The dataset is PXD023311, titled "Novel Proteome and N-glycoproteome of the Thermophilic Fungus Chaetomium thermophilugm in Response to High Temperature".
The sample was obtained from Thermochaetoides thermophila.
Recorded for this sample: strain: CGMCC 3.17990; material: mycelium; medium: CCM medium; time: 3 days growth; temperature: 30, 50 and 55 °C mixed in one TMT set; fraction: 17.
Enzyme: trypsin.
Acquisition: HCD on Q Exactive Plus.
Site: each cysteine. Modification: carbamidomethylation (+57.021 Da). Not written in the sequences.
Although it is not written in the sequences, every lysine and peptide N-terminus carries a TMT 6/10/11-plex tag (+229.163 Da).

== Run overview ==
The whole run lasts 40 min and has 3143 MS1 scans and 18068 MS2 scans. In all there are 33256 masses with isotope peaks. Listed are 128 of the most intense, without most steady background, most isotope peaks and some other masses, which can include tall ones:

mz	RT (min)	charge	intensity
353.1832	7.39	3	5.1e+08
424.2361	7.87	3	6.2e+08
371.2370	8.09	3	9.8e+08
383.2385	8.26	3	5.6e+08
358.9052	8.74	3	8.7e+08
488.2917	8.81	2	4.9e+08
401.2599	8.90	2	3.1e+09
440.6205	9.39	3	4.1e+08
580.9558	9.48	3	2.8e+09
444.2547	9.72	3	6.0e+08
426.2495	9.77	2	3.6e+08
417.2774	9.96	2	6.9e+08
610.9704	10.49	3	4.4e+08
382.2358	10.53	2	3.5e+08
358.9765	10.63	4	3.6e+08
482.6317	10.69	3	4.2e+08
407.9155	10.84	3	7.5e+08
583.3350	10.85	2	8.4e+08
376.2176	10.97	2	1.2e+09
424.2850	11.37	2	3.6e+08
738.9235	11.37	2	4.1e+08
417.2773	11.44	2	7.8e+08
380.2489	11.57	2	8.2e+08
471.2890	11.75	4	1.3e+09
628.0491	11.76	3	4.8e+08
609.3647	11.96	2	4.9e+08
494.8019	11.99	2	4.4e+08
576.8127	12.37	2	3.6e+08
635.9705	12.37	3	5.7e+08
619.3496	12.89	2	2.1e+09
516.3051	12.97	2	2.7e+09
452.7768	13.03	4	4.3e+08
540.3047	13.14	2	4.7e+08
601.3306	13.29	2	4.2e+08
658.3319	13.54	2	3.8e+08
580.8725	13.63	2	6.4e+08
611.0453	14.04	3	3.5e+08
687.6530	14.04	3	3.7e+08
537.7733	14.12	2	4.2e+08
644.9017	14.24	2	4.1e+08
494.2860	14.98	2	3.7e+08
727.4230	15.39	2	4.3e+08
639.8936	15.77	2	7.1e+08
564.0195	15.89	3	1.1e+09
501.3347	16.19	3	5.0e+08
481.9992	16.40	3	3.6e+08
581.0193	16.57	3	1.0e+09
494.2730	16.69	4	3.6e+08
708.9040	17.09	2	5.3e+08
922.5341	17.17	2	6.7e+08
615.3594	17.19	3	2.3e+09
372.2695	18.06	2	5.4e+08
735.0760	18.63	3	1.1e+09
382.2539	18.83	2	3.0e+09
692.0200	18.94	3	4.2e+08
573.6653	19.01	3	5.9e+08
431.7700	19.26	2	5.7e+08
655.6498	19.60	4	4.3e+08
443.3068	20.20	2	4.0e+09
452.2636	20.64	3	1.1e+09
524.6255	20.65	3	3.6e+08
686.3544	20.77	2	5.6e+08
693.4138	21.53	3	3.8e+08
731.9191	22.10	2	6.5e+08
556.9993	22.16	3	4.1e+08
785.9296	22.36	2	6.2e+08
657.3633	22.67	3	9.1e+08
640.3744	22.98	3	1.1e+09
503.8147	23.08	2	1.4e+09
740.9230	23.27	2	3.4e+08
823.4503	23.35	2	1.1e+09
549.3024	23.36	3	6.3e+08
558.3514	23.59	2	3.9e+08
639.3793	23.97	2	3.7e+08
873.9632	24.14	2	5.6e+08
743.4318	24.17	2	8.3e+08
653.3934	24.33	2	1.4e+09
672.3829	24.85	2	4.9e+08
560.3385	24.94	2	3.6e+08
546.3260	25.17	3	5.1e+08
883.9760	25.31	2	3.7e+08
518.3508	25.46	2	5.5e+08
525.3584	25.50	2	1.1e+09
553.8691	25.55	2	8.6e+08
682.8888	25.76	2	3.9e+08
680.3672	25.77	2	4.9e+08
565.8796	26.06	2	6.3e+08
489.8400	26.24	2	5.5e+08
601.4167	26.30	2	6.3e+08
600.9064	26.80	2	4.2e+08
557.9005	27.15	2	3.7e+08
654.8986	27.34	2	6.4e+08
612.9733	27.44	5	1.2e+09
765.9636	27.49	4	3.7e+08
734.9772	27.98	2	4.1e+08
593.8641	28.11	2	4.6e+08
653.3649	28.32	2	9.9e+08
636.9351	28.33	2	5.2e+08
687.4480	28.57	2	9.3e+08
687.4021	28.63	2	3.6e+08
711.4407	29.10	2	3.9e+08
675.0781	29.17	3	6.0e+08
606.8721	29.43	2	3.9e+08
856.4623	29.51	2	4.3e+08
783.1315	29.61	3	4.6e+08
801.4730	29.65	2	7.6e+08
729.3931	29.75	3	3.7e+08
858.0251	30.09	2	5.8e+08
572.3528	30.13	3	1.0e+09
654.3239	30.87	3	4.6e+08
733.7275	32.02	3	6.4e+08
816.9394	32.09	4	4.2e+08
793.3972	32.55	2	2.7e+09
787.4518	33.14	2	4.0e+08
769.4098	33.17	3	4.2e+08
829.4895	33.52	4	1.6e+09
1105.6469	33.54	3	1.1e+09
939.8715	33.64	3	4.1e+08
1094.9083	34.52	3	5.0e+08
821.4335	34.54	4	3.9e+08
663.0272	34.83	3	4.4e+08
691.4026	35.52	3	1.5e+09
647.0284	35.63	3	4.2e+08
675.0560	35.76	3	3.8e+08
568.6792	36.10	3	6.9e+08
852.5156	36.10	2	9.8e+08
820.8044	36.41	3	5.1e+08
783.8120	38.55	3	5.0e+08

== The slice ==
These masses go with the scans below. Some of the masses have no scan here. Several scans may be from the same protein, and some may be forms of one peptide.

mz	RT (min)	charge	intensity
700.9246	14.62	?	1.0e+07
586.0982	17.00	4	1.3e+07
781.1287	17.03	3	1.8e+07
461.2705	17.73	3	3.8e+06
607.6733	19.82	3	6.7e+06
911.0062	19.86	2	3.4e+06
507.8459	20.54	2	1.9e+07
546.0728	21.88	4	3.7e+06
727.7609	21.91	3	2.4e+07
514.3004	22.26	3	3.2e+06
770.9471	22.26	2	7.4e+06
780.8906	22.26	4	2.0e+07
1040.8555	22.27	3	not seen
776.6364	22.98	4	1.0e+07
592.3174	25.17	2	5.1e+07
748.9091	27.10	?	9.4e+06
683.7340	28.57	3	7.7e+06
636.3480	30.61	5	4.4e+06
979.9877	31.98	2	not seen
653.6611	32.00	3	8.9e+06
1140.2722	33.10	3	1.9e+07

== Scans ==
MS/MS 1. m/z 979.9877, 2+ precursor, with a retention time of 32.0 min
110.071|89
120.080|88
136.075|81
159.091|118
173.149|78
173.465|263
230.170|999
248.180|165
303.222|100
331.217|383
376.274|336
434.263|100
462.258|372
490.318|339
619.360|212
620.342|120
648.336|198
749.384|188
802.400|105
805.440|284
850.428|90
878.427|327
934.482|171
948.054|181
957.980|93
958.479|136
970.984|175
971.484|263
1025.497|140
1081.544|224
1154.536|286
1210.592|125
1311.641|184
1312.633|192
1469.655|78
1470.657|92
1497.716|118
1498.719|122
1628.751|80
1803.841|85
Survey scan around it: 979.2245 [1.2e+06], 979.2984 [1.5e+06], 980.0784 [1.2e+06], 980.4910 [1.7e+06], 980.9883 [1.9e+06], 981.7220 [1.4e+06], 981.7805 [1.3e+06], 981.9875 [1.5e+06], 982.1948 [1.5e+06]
Peptide call: TMWTEFEWENK - 99%
Peak labels:
230.17 whole tag
331.22 b1
462.26 b2
490.32 y2
376.27 y1
878.43 b5
1154.54 b7
805.44 y4
971.48 parent-H2O^2+ 13C
1081.54 y6
619.36 y3
648.34 b3
749.38 b4
1311.64 y8
970.98 parent-H2O^2+
934.48 y5
1025.50 b6
1210.59 y7
1498.72 y9 13C
620.34 a3
159.09 imm(W)
1497.72 y9
303.22 a1
434.26 a2
1470.66 b9 13C
850.43 a5
120.08 imm(F)
1628.75 y10
1469.66 b9

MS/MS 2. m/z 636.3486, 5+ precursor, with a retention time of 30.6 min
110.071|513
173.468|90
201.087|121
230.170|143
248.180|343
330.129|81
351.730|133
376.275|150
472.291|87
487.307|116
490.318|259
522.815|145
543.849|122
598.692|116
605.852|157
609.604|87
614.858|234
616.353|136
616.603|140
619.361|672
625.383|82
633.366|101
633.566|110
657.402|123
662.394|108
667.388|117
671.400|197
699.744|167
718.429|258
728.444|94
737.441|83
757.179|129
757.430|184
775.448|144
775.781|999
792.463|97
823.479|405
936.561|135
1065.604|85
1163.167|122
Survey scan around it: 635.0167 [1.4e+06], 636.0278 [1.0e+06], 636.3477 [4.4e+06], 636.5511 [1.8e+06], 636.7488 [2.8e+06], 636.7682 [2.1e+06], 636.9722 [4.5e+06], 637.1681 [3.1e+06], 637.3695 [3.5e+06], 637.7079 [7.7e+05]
Peptide call: unknown

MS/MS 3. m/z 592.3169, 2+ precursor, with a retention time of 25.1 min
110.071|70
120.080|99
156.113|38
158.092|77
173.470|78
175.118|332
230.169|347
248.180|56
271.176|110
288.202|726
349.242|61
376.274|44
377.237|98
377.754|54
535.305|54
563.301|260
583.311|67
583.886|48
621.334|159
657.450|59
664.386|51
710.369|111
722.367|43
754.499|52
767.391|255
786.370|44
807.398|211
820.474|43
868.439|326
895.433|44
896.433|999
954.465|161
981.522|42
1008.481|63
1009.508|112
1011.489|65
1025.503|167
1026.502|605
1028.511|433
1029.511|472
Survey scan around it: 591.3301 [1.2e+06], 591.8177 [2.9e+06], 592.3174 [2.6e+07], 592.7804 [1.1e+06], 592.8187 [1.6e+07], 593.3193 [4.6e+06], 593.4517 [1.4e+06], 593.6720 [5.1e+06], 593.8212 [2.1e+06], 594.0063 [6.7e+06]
Peptide call: FGEFGEIR - 99%
Peak labels:
896.43 b6
288.20 y2
230.17 whole tag
175.12 y1
868.44 a6
563.30 b3
767.39 b5
807.40 y7
621.33 y5
1009.51 b7
710.37 b4
271.18 y2-NH3
120.08 imm(F)
377.24 b1
158.09 y1-NH3
583.31 parent-H2O^2+
349.24 a1
535.31 a3
981.52 a7

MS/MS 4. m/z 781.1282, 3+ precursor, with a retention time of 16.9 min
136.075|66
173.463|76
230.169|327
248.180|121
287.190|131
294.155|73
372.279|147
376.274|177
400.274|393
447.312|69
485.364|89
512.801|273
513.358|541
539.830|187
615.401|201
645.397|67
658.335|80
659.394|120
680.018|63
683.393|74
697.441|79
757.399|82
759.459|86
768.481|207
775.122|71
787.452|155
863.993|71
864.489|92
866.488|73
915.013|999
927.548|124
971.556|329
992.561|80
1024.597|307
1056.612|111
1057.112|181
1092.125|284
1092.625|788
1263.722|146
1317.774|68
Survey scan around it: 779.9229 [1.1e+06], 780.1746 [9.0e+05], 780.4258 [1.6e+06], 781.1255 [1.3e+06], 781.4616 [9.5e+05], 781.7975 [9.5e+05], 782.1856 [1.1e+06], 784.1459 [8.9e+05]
Peptide call: GILPSAPGRPAAPPAGSPAAK - 99%
Peak labels:
915.01 y18^2+
513.36 b3
400.27 b2
971.56 y19^2+
230.17 whole tag
1024.60 y9
512.80 y9^2+
768.48 b6
615.40 y4
539.83 b9^2+
376.27 y1
787.45 y15^2+
372.28 a2
1263.72 y12
287.19 b1
927.55 y8
659.39 b12^2+
864.49 b17^2+ 13C
485.36 a3
759.46 y6
697.44 b5
866.49 y17^2+
775.12 parent-H2O^3+
863.99 b17^2+
447.31 y2
1317.77 b12

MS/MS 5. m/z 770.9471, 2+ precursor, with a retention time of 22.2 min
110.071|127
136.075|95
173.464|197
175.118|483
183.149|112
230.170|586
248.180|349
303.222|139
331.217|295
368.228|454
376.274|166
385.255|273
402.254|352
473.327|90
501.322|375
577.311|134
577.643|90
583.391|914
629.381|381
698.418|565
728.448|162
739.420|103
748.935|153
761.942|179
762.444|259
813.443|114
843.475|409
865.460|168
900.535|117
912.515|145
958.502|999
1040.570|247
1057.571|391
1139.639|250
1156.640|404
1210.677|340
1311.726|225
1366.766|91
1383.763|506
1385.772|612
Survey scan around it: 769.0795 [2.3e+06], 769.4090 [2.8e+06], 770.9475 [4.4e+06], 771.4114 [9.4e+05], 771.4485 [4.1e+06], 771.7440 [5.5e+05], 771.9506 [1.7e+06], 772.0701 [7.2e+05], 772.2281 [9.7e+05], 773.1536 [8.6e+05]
Peptide call: TAVQVDDVVPIR - 99%
Peak labels:
958.50 b7
583.39 y5
230.17 whole tag
698.42 y6
175.12 y1
368.23 y3-NH3
843.48 b6
1156.64 b9
1057.57 b8
629.38 b4
501.32 b3
402.25 b2
1210.68 y11
331.22 b1
385.26 y3
762.44 parent-H2O^2+ 13C
1139.64 y10
1040.57 y9
761.94 parent-H2O^2+
728.45 b5
912.52 y8
303.22 a1
813.44 y7
1366.77 b11
473.33 a3

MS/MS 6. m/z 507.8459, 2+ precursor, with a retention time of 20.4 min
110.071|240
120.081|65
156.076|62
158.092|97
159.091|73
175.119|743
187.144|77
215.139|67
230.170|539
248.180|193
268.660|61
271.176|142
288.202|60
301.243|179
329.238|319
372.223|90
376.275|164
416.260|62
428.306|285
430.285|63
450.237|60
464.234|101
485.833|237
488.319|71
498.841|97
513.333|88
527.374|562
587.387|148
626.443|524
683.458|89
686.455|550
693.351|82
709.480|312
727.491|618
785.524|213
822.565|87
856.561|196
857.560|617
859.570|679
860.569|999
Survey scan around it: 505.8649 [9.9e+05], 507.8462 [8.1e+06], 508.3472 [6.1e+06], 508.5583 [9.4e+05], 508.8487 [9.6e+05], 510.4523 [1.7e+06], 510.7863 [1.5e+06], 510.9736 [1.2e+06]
Peptide call: VVVVTIR - 99%
Peak labels:
175.12 y1
727.49 b5
527.37 b3
686.46 y6
230.17 whole tag
626.44 b4
329.24 b1
709.48 b5-H2O
428.31 b2
301.24 a1
587.39 y5
271.18 y2-NH3
498.84 parent-H2O^2+
158.09 y1-NH3
372.22 y3-NH3
822.57 b6-H2O
187.14 int(TI-CO)
488.32 y4
215.14 int(TI)
288.20 y2

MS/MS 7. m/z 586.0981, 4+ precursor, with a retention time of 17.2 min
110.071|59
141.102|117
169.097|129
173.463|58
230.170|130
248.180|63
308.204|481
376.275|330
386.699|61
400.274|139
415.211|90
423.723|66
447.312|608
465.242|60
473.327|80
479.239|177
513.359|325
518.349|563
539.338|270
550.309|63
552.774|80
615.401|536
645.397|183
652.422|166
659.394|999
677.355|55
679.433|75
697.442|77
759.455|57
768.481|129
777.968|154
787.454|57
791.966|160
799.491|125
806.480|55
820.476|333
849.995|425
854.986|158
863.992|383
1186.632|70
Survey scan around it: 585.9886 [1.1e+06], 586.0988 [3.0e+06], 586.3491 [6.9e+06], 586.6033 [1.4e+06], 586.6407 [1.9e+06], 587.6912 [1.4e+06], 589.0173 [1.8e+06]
Same neutral mass as scan 4, in a different charge state and at about the same time. The peaks in common include that scan's b6, b12^2+, b17^2+, y1, y2, y4, y6 and y15^2+.
Peptide call: GILPSAPGRPAAPPAGSPAAK - 99%
Peak labels:
659.39 b12^2+
447.31 y2
518.35 y3
615.40 y4
308.20 y4^2+
863.99 b17^2+
820.48 b16^2+
376.28 y1
513.36 b3
791.97 b15^2+
854.99 b17-H2O^2+
400.27 b2
230.17 whole tag
169.10 int(AP)
768.48 b6
141.10 int(AP-CO)
697.44 b5
679.43 b5-H2O
550.31 int(PGRPAA)
787.45 y15^2+
759.46 y6

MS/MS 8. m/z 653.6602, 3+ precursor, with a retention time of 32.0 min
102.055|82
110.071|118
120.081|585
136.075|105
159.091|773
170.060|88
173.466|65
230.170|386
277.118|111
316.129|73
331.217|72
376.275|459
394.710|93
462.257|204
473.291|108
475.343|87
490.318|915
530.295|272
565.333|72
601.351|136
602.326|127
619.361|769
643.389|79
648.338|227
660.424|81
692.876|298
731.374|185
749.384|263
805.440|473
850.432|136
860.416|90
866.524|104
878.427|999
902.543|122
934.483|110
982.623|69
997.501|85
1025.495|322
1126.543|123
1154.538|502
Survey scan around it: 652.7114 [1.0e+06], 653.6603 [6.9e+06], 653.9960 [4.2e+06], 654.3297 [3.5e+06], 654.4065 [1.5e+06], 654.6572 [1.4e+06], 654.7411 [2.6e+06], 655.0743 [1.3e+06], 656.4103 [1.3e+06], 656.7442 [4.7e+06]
The same neutral mass as scan 1, in a different charge state and at about the same time. Shared peaks include scan 1's b5, b6, b7, y1, y2, y3, y4 and y5.
Peptide call: TMWTEFEWENK - 99%
Peak labels:
878.43 b5
490.32 y2
159.09 imm(W)
619.36 y3
120.08 imm(F)
1154.54 b7
805.44 y4
376.28 y1
230.17 whole tag
1025.50 b6
749.38 b4
648.34 b3
462.26 b2
731.37 b4-H2O
850.43 a5
601.35 y3-H2O
1126.54 a7
277.12 int(EF)
934.48 y5
473.29 y2-NH3
394.71 y4-NH3^2+
860.42 b5-H2O
997.50 a6
102.06 imm(E)
316.13 int(EW)
331.22 b1

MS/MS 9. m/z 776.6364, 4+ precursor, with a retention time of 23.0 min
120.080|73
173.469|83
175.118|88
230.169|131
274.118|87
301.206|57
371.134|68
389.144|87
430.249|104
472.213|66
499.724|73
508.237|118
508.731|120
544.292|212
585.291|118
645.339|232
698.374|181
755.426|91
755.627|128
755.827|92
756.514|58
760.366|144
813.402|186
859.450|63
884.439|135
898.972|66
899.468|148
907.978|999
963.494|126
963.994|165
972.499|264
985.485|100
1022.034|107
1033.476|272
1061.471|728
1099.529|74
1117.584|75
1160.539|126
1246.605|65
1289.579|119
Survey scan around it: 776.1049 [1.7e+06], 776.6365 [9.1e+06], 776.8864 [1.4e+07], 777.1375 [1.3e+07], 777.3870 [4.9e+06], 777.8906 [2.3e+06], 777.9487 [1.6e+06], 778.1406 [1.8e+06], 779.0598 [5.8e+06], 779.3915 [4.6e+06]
Peptide call: AENTDN[-17.0265]GFVEPNKFNTADIICHR - 70%
Peak labels:
907.98 y13^2+
1061.47 b8
1033.48 a8
972.50 y14^2+
645.34 b4
544.29 b3
813.40 y6
698.37 y5
963.99 y14-NH3^2+
899.47 y13-NH3^2+
760.37 b5
884.44 y7
230.17 whole tag
963.49 y14-H2O^2+
1160.54 b9
1289.58 b10
585.29 y4
1022.03 y15^2+
430.25 b2
985.49 y8
175.12 y1
1099.53 y9
120.08 imm(F)
898.97 y13-H2O^2+
1246.61 y10
859.45 y12^2+
301.21 b1

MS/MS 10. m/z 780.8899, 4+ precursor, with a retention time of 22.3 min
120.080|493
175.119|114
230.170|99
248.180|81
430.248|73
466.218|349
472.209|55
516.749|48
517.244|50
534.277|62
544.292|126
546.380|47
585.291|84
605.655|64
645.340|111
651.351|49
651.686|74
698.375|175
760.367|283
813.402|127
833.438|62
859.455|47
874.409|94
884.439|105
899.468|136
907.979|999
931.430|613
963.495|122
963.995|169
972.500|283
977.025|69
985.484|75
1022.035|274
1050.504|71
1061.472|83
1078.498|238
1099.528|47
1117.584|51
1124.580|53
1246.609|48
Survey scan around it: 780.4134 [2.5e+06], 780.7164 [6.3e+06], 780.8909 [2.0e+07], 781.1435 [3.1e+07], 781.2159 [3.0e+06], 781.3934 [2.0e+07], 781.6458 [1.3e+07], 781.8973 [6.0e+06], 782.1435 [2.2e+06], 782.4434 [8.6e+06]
Peptide call: AENTDNGFVEPNKFNTADIICHR - 99%
Peak labels:
907.98 y13^2+
931.43 b7
120.08 imm(F)
972.50 y14^2+
760.37 b5
1022.04 y15^2+
1078.50 b8
698.38 y5
964.00 y14-NH3^2+
899.47 y13-NH3^2+
813.40 y6
544.29 b3
963.50 y14-H2O^2+
175.12 y1
645.34 b4
884.44 y7
230.17 whole tag
874.41 b6
585.29 y4
1061.47 b8-NH3
985.48 y8
430.25 b2
1050.50 a8
605.66 y13^3+
472.21 y3
1246.61 y10
859.46 y12^2+
1099.53 y9

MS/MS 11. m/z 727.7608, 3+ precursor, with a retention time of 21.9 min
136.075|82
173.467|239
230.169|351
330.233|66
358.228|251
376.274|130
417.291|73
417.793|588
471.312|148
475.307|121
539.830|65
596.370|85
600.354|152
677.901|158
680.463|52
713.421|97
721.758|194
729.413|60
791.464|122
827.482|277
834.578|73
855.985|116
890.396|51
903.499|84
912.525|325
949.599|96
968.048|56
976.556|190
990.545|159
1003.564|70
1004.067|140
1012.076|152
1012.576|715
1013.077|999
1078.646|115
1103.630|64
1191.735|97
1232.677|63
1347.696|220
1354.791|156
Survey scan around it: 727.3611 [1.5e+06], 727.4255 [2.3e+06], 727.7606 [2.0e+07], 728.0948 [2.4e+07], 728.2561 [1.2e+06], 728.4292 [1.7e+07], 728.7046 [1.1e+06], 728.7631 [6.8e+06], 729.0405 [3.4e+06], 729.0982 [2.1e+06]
Peptide call: QLEQVYLEDTKK - 99%
Peak labels:
417.79 y3^2+
230.17 whole tag
912.53 y11^2+
827.48 b5
358.23 b1
1347.70 b9
721.76 parent-H2O^3+
990.55 b6
677.90 y7^2+
1354.79 y7
600.35 b3
471.31 b2
376.27 y1
791.46 y9^2+
475.31 y4^2+
855.99 y10^2+
1078.65 y5
1191.74 y6
949.60 y4
596.37 y6^2+
903.50 b11^2+
136.08 imm(Y)
834.58 y3
330.23 a1
539.83 y5^2+
1103.63 b7
1232.68 b8

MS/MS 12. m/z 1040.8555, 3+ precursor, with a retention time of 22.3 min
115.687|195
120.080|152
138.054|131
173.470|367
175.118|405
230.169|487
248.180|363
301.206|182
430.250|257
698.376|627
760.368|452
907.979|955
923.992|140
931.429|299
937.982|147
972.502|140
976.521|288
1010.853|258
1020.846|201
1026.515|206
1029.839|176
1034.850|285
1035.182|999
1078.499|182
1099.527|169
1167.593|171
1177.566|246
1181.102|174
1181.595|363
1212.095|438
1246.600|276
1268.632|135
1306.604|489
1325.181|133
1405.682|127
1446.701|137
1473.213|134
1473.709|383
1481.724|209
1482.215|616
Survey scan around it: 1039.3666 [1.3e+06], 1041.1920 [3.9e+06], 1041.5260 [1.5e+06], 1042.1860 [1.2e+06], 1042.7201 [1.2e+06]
Same neutral mass as scan 10, in a different charge state and at about the same time. The peaks in common include that scan's b7, b8, y1, y5, y9, y10, y13^2+ and y14^2+.
Peptide call: AENTDNGFVEPNKFNTADIICHR - 99%
Peak labels:
1035.18 parent-NH3^3+
907.98 y13^2+
698.38 y5
1306.60 b10
230.17 whole tag
760.37 b5
1212.10 b18^2+
175.12 y1
1473.71 b22^2+
1181.60 y18^2+ 13C
931.43 b7
1034.85 parent-H2O^3+
1246.60 y10
430.25 b2
1177.57 b9
301.21 b1
1078.50 b8
1181.10 y18^2+
1099.53 y9
120.08 imm(F)
937.98 b13^2+
972.50 y14^2+
1268.63 b19^2+
1325.18 b20^2+

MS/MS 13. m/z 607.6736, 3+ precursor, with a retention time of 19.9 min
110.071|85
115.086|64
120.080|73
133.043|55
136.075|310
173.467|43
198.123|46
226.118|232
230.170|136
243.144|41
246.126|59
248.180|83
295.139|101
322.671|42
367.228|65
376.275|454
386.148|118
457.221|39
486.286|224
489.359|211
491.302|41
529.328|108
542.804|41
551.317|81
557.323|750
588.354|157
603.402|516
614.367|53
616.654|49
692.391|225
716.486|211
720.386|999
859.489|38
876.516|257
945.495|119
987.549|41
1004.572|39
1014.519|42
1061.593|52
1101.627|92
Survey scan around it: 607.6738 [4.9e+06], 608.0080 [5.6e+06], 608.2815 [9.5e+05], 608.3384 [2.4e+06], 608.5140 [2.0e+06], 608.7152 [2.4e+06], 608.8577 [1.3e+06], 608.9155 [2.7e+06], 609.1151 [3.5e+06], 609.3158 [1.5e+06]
Peptide call: GAQAYPQCINIK - 99%
Peak labels:
720.39 b5
557.32 b4
603.40 y3
376.28 y1
136.08 imm(Y)
876.52 y5
226.12 int(PQ)
692.39 a5
486.29 b3
489.36 y2
716.49 y4
230.17 whole tag
945.50 b7
386.15 int(PQC)
529.33 a4
1101.63 y7
551.32 y7^2+
133.04 imm(C(cam))
198.12 int(PQ-CO)
987.55 y6-NH3
542.80 y7-NH3^2+
1004.57 y6
859.49 y5-NH3

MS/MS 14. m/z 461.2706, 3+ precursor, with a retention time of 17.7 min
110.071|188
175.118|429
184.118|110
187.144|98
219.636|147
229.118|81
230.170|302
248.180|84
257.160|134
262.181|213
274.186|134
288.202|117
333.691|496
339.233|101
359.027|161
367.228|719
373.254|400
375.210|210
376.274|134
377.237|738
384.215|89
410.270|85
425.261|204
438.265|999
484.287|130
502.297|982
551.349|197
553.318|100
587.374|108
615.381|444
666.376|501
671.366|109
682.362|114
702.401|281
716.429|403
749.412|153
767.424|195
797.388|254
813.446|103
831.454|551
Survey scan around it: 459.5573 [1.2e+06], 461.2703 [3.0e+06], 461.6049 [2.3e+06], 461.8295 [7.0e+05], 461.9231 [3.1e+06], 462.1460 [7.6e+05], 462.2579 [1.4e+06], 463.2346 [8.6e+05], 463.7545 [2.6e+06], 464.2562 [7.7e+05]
Peptide call: HALDTLEVVR - 99%
Peak labels:
438.27 b2
502.30 y4
367.23 b1
831.45 y7
666.38 b4
333.69 b4^2+
615.38 y5
175.12 y1
716.43 y6
373.25 y3
230.17 whole tag
375.21 b5-H2O^2+
551.35 b3
767.42 b5
110.07 imm(H)
749.41 b5-H2O
219.64 b2^2+
274.19 y2
257.16 y2-NH3
484.29 y4-H2O
184.12 b1^2+
813.45 y7-H2O
339.23 a1
384.22 b5^2+
410.27 a2
229.12 int(LD)
Looks chimeric with: FPIDEQHIR/3 at m/z 461.92, with y2 288.20, y3 425.26, y4 553.32, b3 587.37, y5 682.36, b4 702.40, y6 797.39

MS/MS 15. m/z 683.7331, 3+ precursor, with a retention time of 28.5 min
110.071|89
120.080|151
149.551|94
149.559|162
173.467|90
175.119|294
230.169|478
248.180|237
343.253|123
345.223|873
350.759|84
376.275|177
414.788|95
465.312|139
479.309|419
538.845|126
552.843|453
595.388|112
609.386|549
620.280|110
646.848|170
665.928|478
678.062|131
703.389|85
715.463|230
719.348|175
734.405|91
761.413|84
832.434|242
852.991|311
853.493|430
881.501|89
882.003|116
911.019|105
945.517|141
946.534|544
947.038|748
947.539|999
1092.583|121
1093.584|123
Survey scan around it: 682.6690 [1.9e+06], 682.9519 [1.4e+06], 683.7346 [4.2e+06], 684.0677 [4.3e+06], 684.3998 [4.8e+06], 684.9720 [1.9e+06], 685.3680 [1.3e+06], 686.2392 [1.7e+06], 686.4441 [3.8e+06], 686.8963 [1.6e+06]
Peptide call: LKQEFILVCN[+0.9840]GIR - 99%
Peak labels:
345.22 y3
609.39 b6^2+
665.93 b7^2+
230.17 whole tag
552.84 b5^2+
853.49 b10^2+ 13C
479.31 b4^2+
852.99 b10^2+
175.12 y1
832.43 y7
715.46 b8^2+
719.35 y6
120.08 imm(F)
945.52 y8
678.06 parent-NH3^3+
1093.58 y9 13C
343.25 b1
1092.58 y9
882.00 b11^2+ 13C
620.28 y5
414.79 b3^2+
881.50 b11^2+
350.76 b2^2+

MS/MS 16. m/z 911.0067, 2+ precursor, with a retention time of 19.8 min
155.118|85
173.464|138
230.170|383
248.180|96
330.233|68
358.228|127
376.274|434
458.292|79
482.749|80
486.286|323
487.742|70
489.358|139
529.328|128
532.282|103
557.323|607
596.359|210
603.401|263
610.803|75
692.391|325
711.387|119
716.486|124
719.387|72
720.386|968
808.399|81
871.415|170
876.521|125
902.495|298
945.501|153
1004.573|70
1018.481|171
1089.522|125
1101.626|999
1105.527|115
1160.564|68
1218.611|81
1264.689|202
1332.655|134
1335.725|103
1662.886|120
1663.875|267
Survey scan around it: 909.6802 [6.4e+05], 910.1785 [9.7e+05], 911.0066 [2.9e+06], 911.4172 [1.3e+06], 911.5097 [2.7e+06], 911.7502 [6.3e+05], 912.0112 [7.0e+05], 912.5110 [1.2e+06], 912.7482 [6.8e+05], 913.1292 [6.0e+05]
The same neutral mass as scan 13, in a different charge state and at about the same time. Recurring here: that scan's b7, y1, y2, y3, y4, y5, y6 and y7.
Peptide call: GAQAYPQCINIK - 99%
Peak labels:
1101.63 y7
720.39 b5
557.32 b4
376.27 y1
230.17 whole tag
692.39 a5
486.29 b3
902.50 parent-NH3^2+
603.40 y3
1264.69 y8
945.50 b7
489.36 y2
1332.66 b10
529.33 a4
358.23 b2
876.52 y5
716.49 y4
1105.53 b8
1335.73 y9
1218.61 b9
458.29 a3
1004.57 y6
330.23 a2

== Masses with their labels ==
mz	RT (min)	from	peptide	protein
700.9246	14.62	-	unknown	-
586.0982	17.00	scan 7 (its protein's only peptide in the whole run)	GILPSAPGRPAAPPAGSPAAK	Zinc finger domain-containing protein (G0S8F5) (rests on one peptide)
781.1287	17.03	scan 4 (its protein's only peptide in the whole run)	GILPSAPGRPAAPPAGSPAAK	Zinc finger domain-containing protein (G0S8F5) (rests on one peptide)
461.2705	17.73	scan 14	HALDTLEVVR	Cytochrome b-c1 complex subunit 7 (G0SEF3)
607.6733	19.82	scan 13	GAQAYPQCINIK	lytic cellulose monooxygenase (C4-dehydrogenating) (G0S5P8)
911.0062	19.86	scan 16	GAQAYPQCINIK	lytic cellulose monooxygenase (C4-dehydrogenating) (G0S5P8)
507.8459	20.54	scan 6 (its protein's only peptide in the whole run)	VVVVTIR	Pyridoxamine 5'-phosphate oxidase-like protein (G0RYZ8) (rests on one peptide)
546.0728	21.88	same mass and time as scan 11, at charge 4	QLEQVYLEDTKK	Coatomer subunit beta (G0S6G7)
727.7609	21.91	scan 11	QLEQVYLEDTKK	Coatomer subunit beta (G0S6G7)
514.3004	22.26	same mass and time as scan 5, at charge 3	TAVQVDDVVPIR	Coatomer subunit beta (G0S6G7)
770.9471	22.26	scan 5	TAVQVDDVVPIR	Coatomer subunit beta (G0S6G7)
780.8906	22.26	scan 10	AENTDNGFVEPNKFNTADIICHR	lytic cellulose monooxygenase (C4-dehydrogenating) (G0S5P8)
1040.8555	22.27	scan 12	AENTDNGFVEPNKFNTADIICHR	lytic cellulose monooxygenase (C4-dehydrogenating) (G0S5P8)
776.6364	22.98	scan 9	AENTDN[-17.0265]GFVEPNKFNTADIICHR (uncertain)	lytic cellulose monooxygenase (C4-dehydrogenating) (G0S5P8), if the peptide is right
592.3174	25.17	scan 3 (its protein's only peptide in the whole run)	FGEFGEIR	Putative RNA binding protein (G0SHT8) (rests on one peptide)
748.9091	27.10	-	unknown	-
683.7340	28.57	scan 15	LKQEFILVCN[+0.9840]GIR	Coatomer subunit beta (G0S6G7)
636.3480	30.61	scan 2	unknown	-
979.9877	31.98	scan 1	TMWTEFEWENK	Coatomer subunit beta (G0S6G7)
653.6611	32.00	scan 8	TMWTEFEWENK	Coatomer subunit beta (G0S6G7)
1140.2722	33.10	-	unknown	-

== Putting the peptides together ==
- Scans 1, 5, 8, 11 and 15: 4 peptides of Coatomer subunit beta (CTHT_0034860, G0S6G7, Chaetomium thermophilum). These scans cover residues 93-105, 641-652, 676-687 and 851-861 of its 959 residues.
- Scans 10, 12, 13 and 16: 2 peptides of lytic cellulose monooxygenase (C4-dehydrogenating) (CTHT_0025030, G0S5P8, Chaetomium thermophilum). These scans cover residues 58-80 and 191-202 of its 346 residues. Scan 9 may belong here too.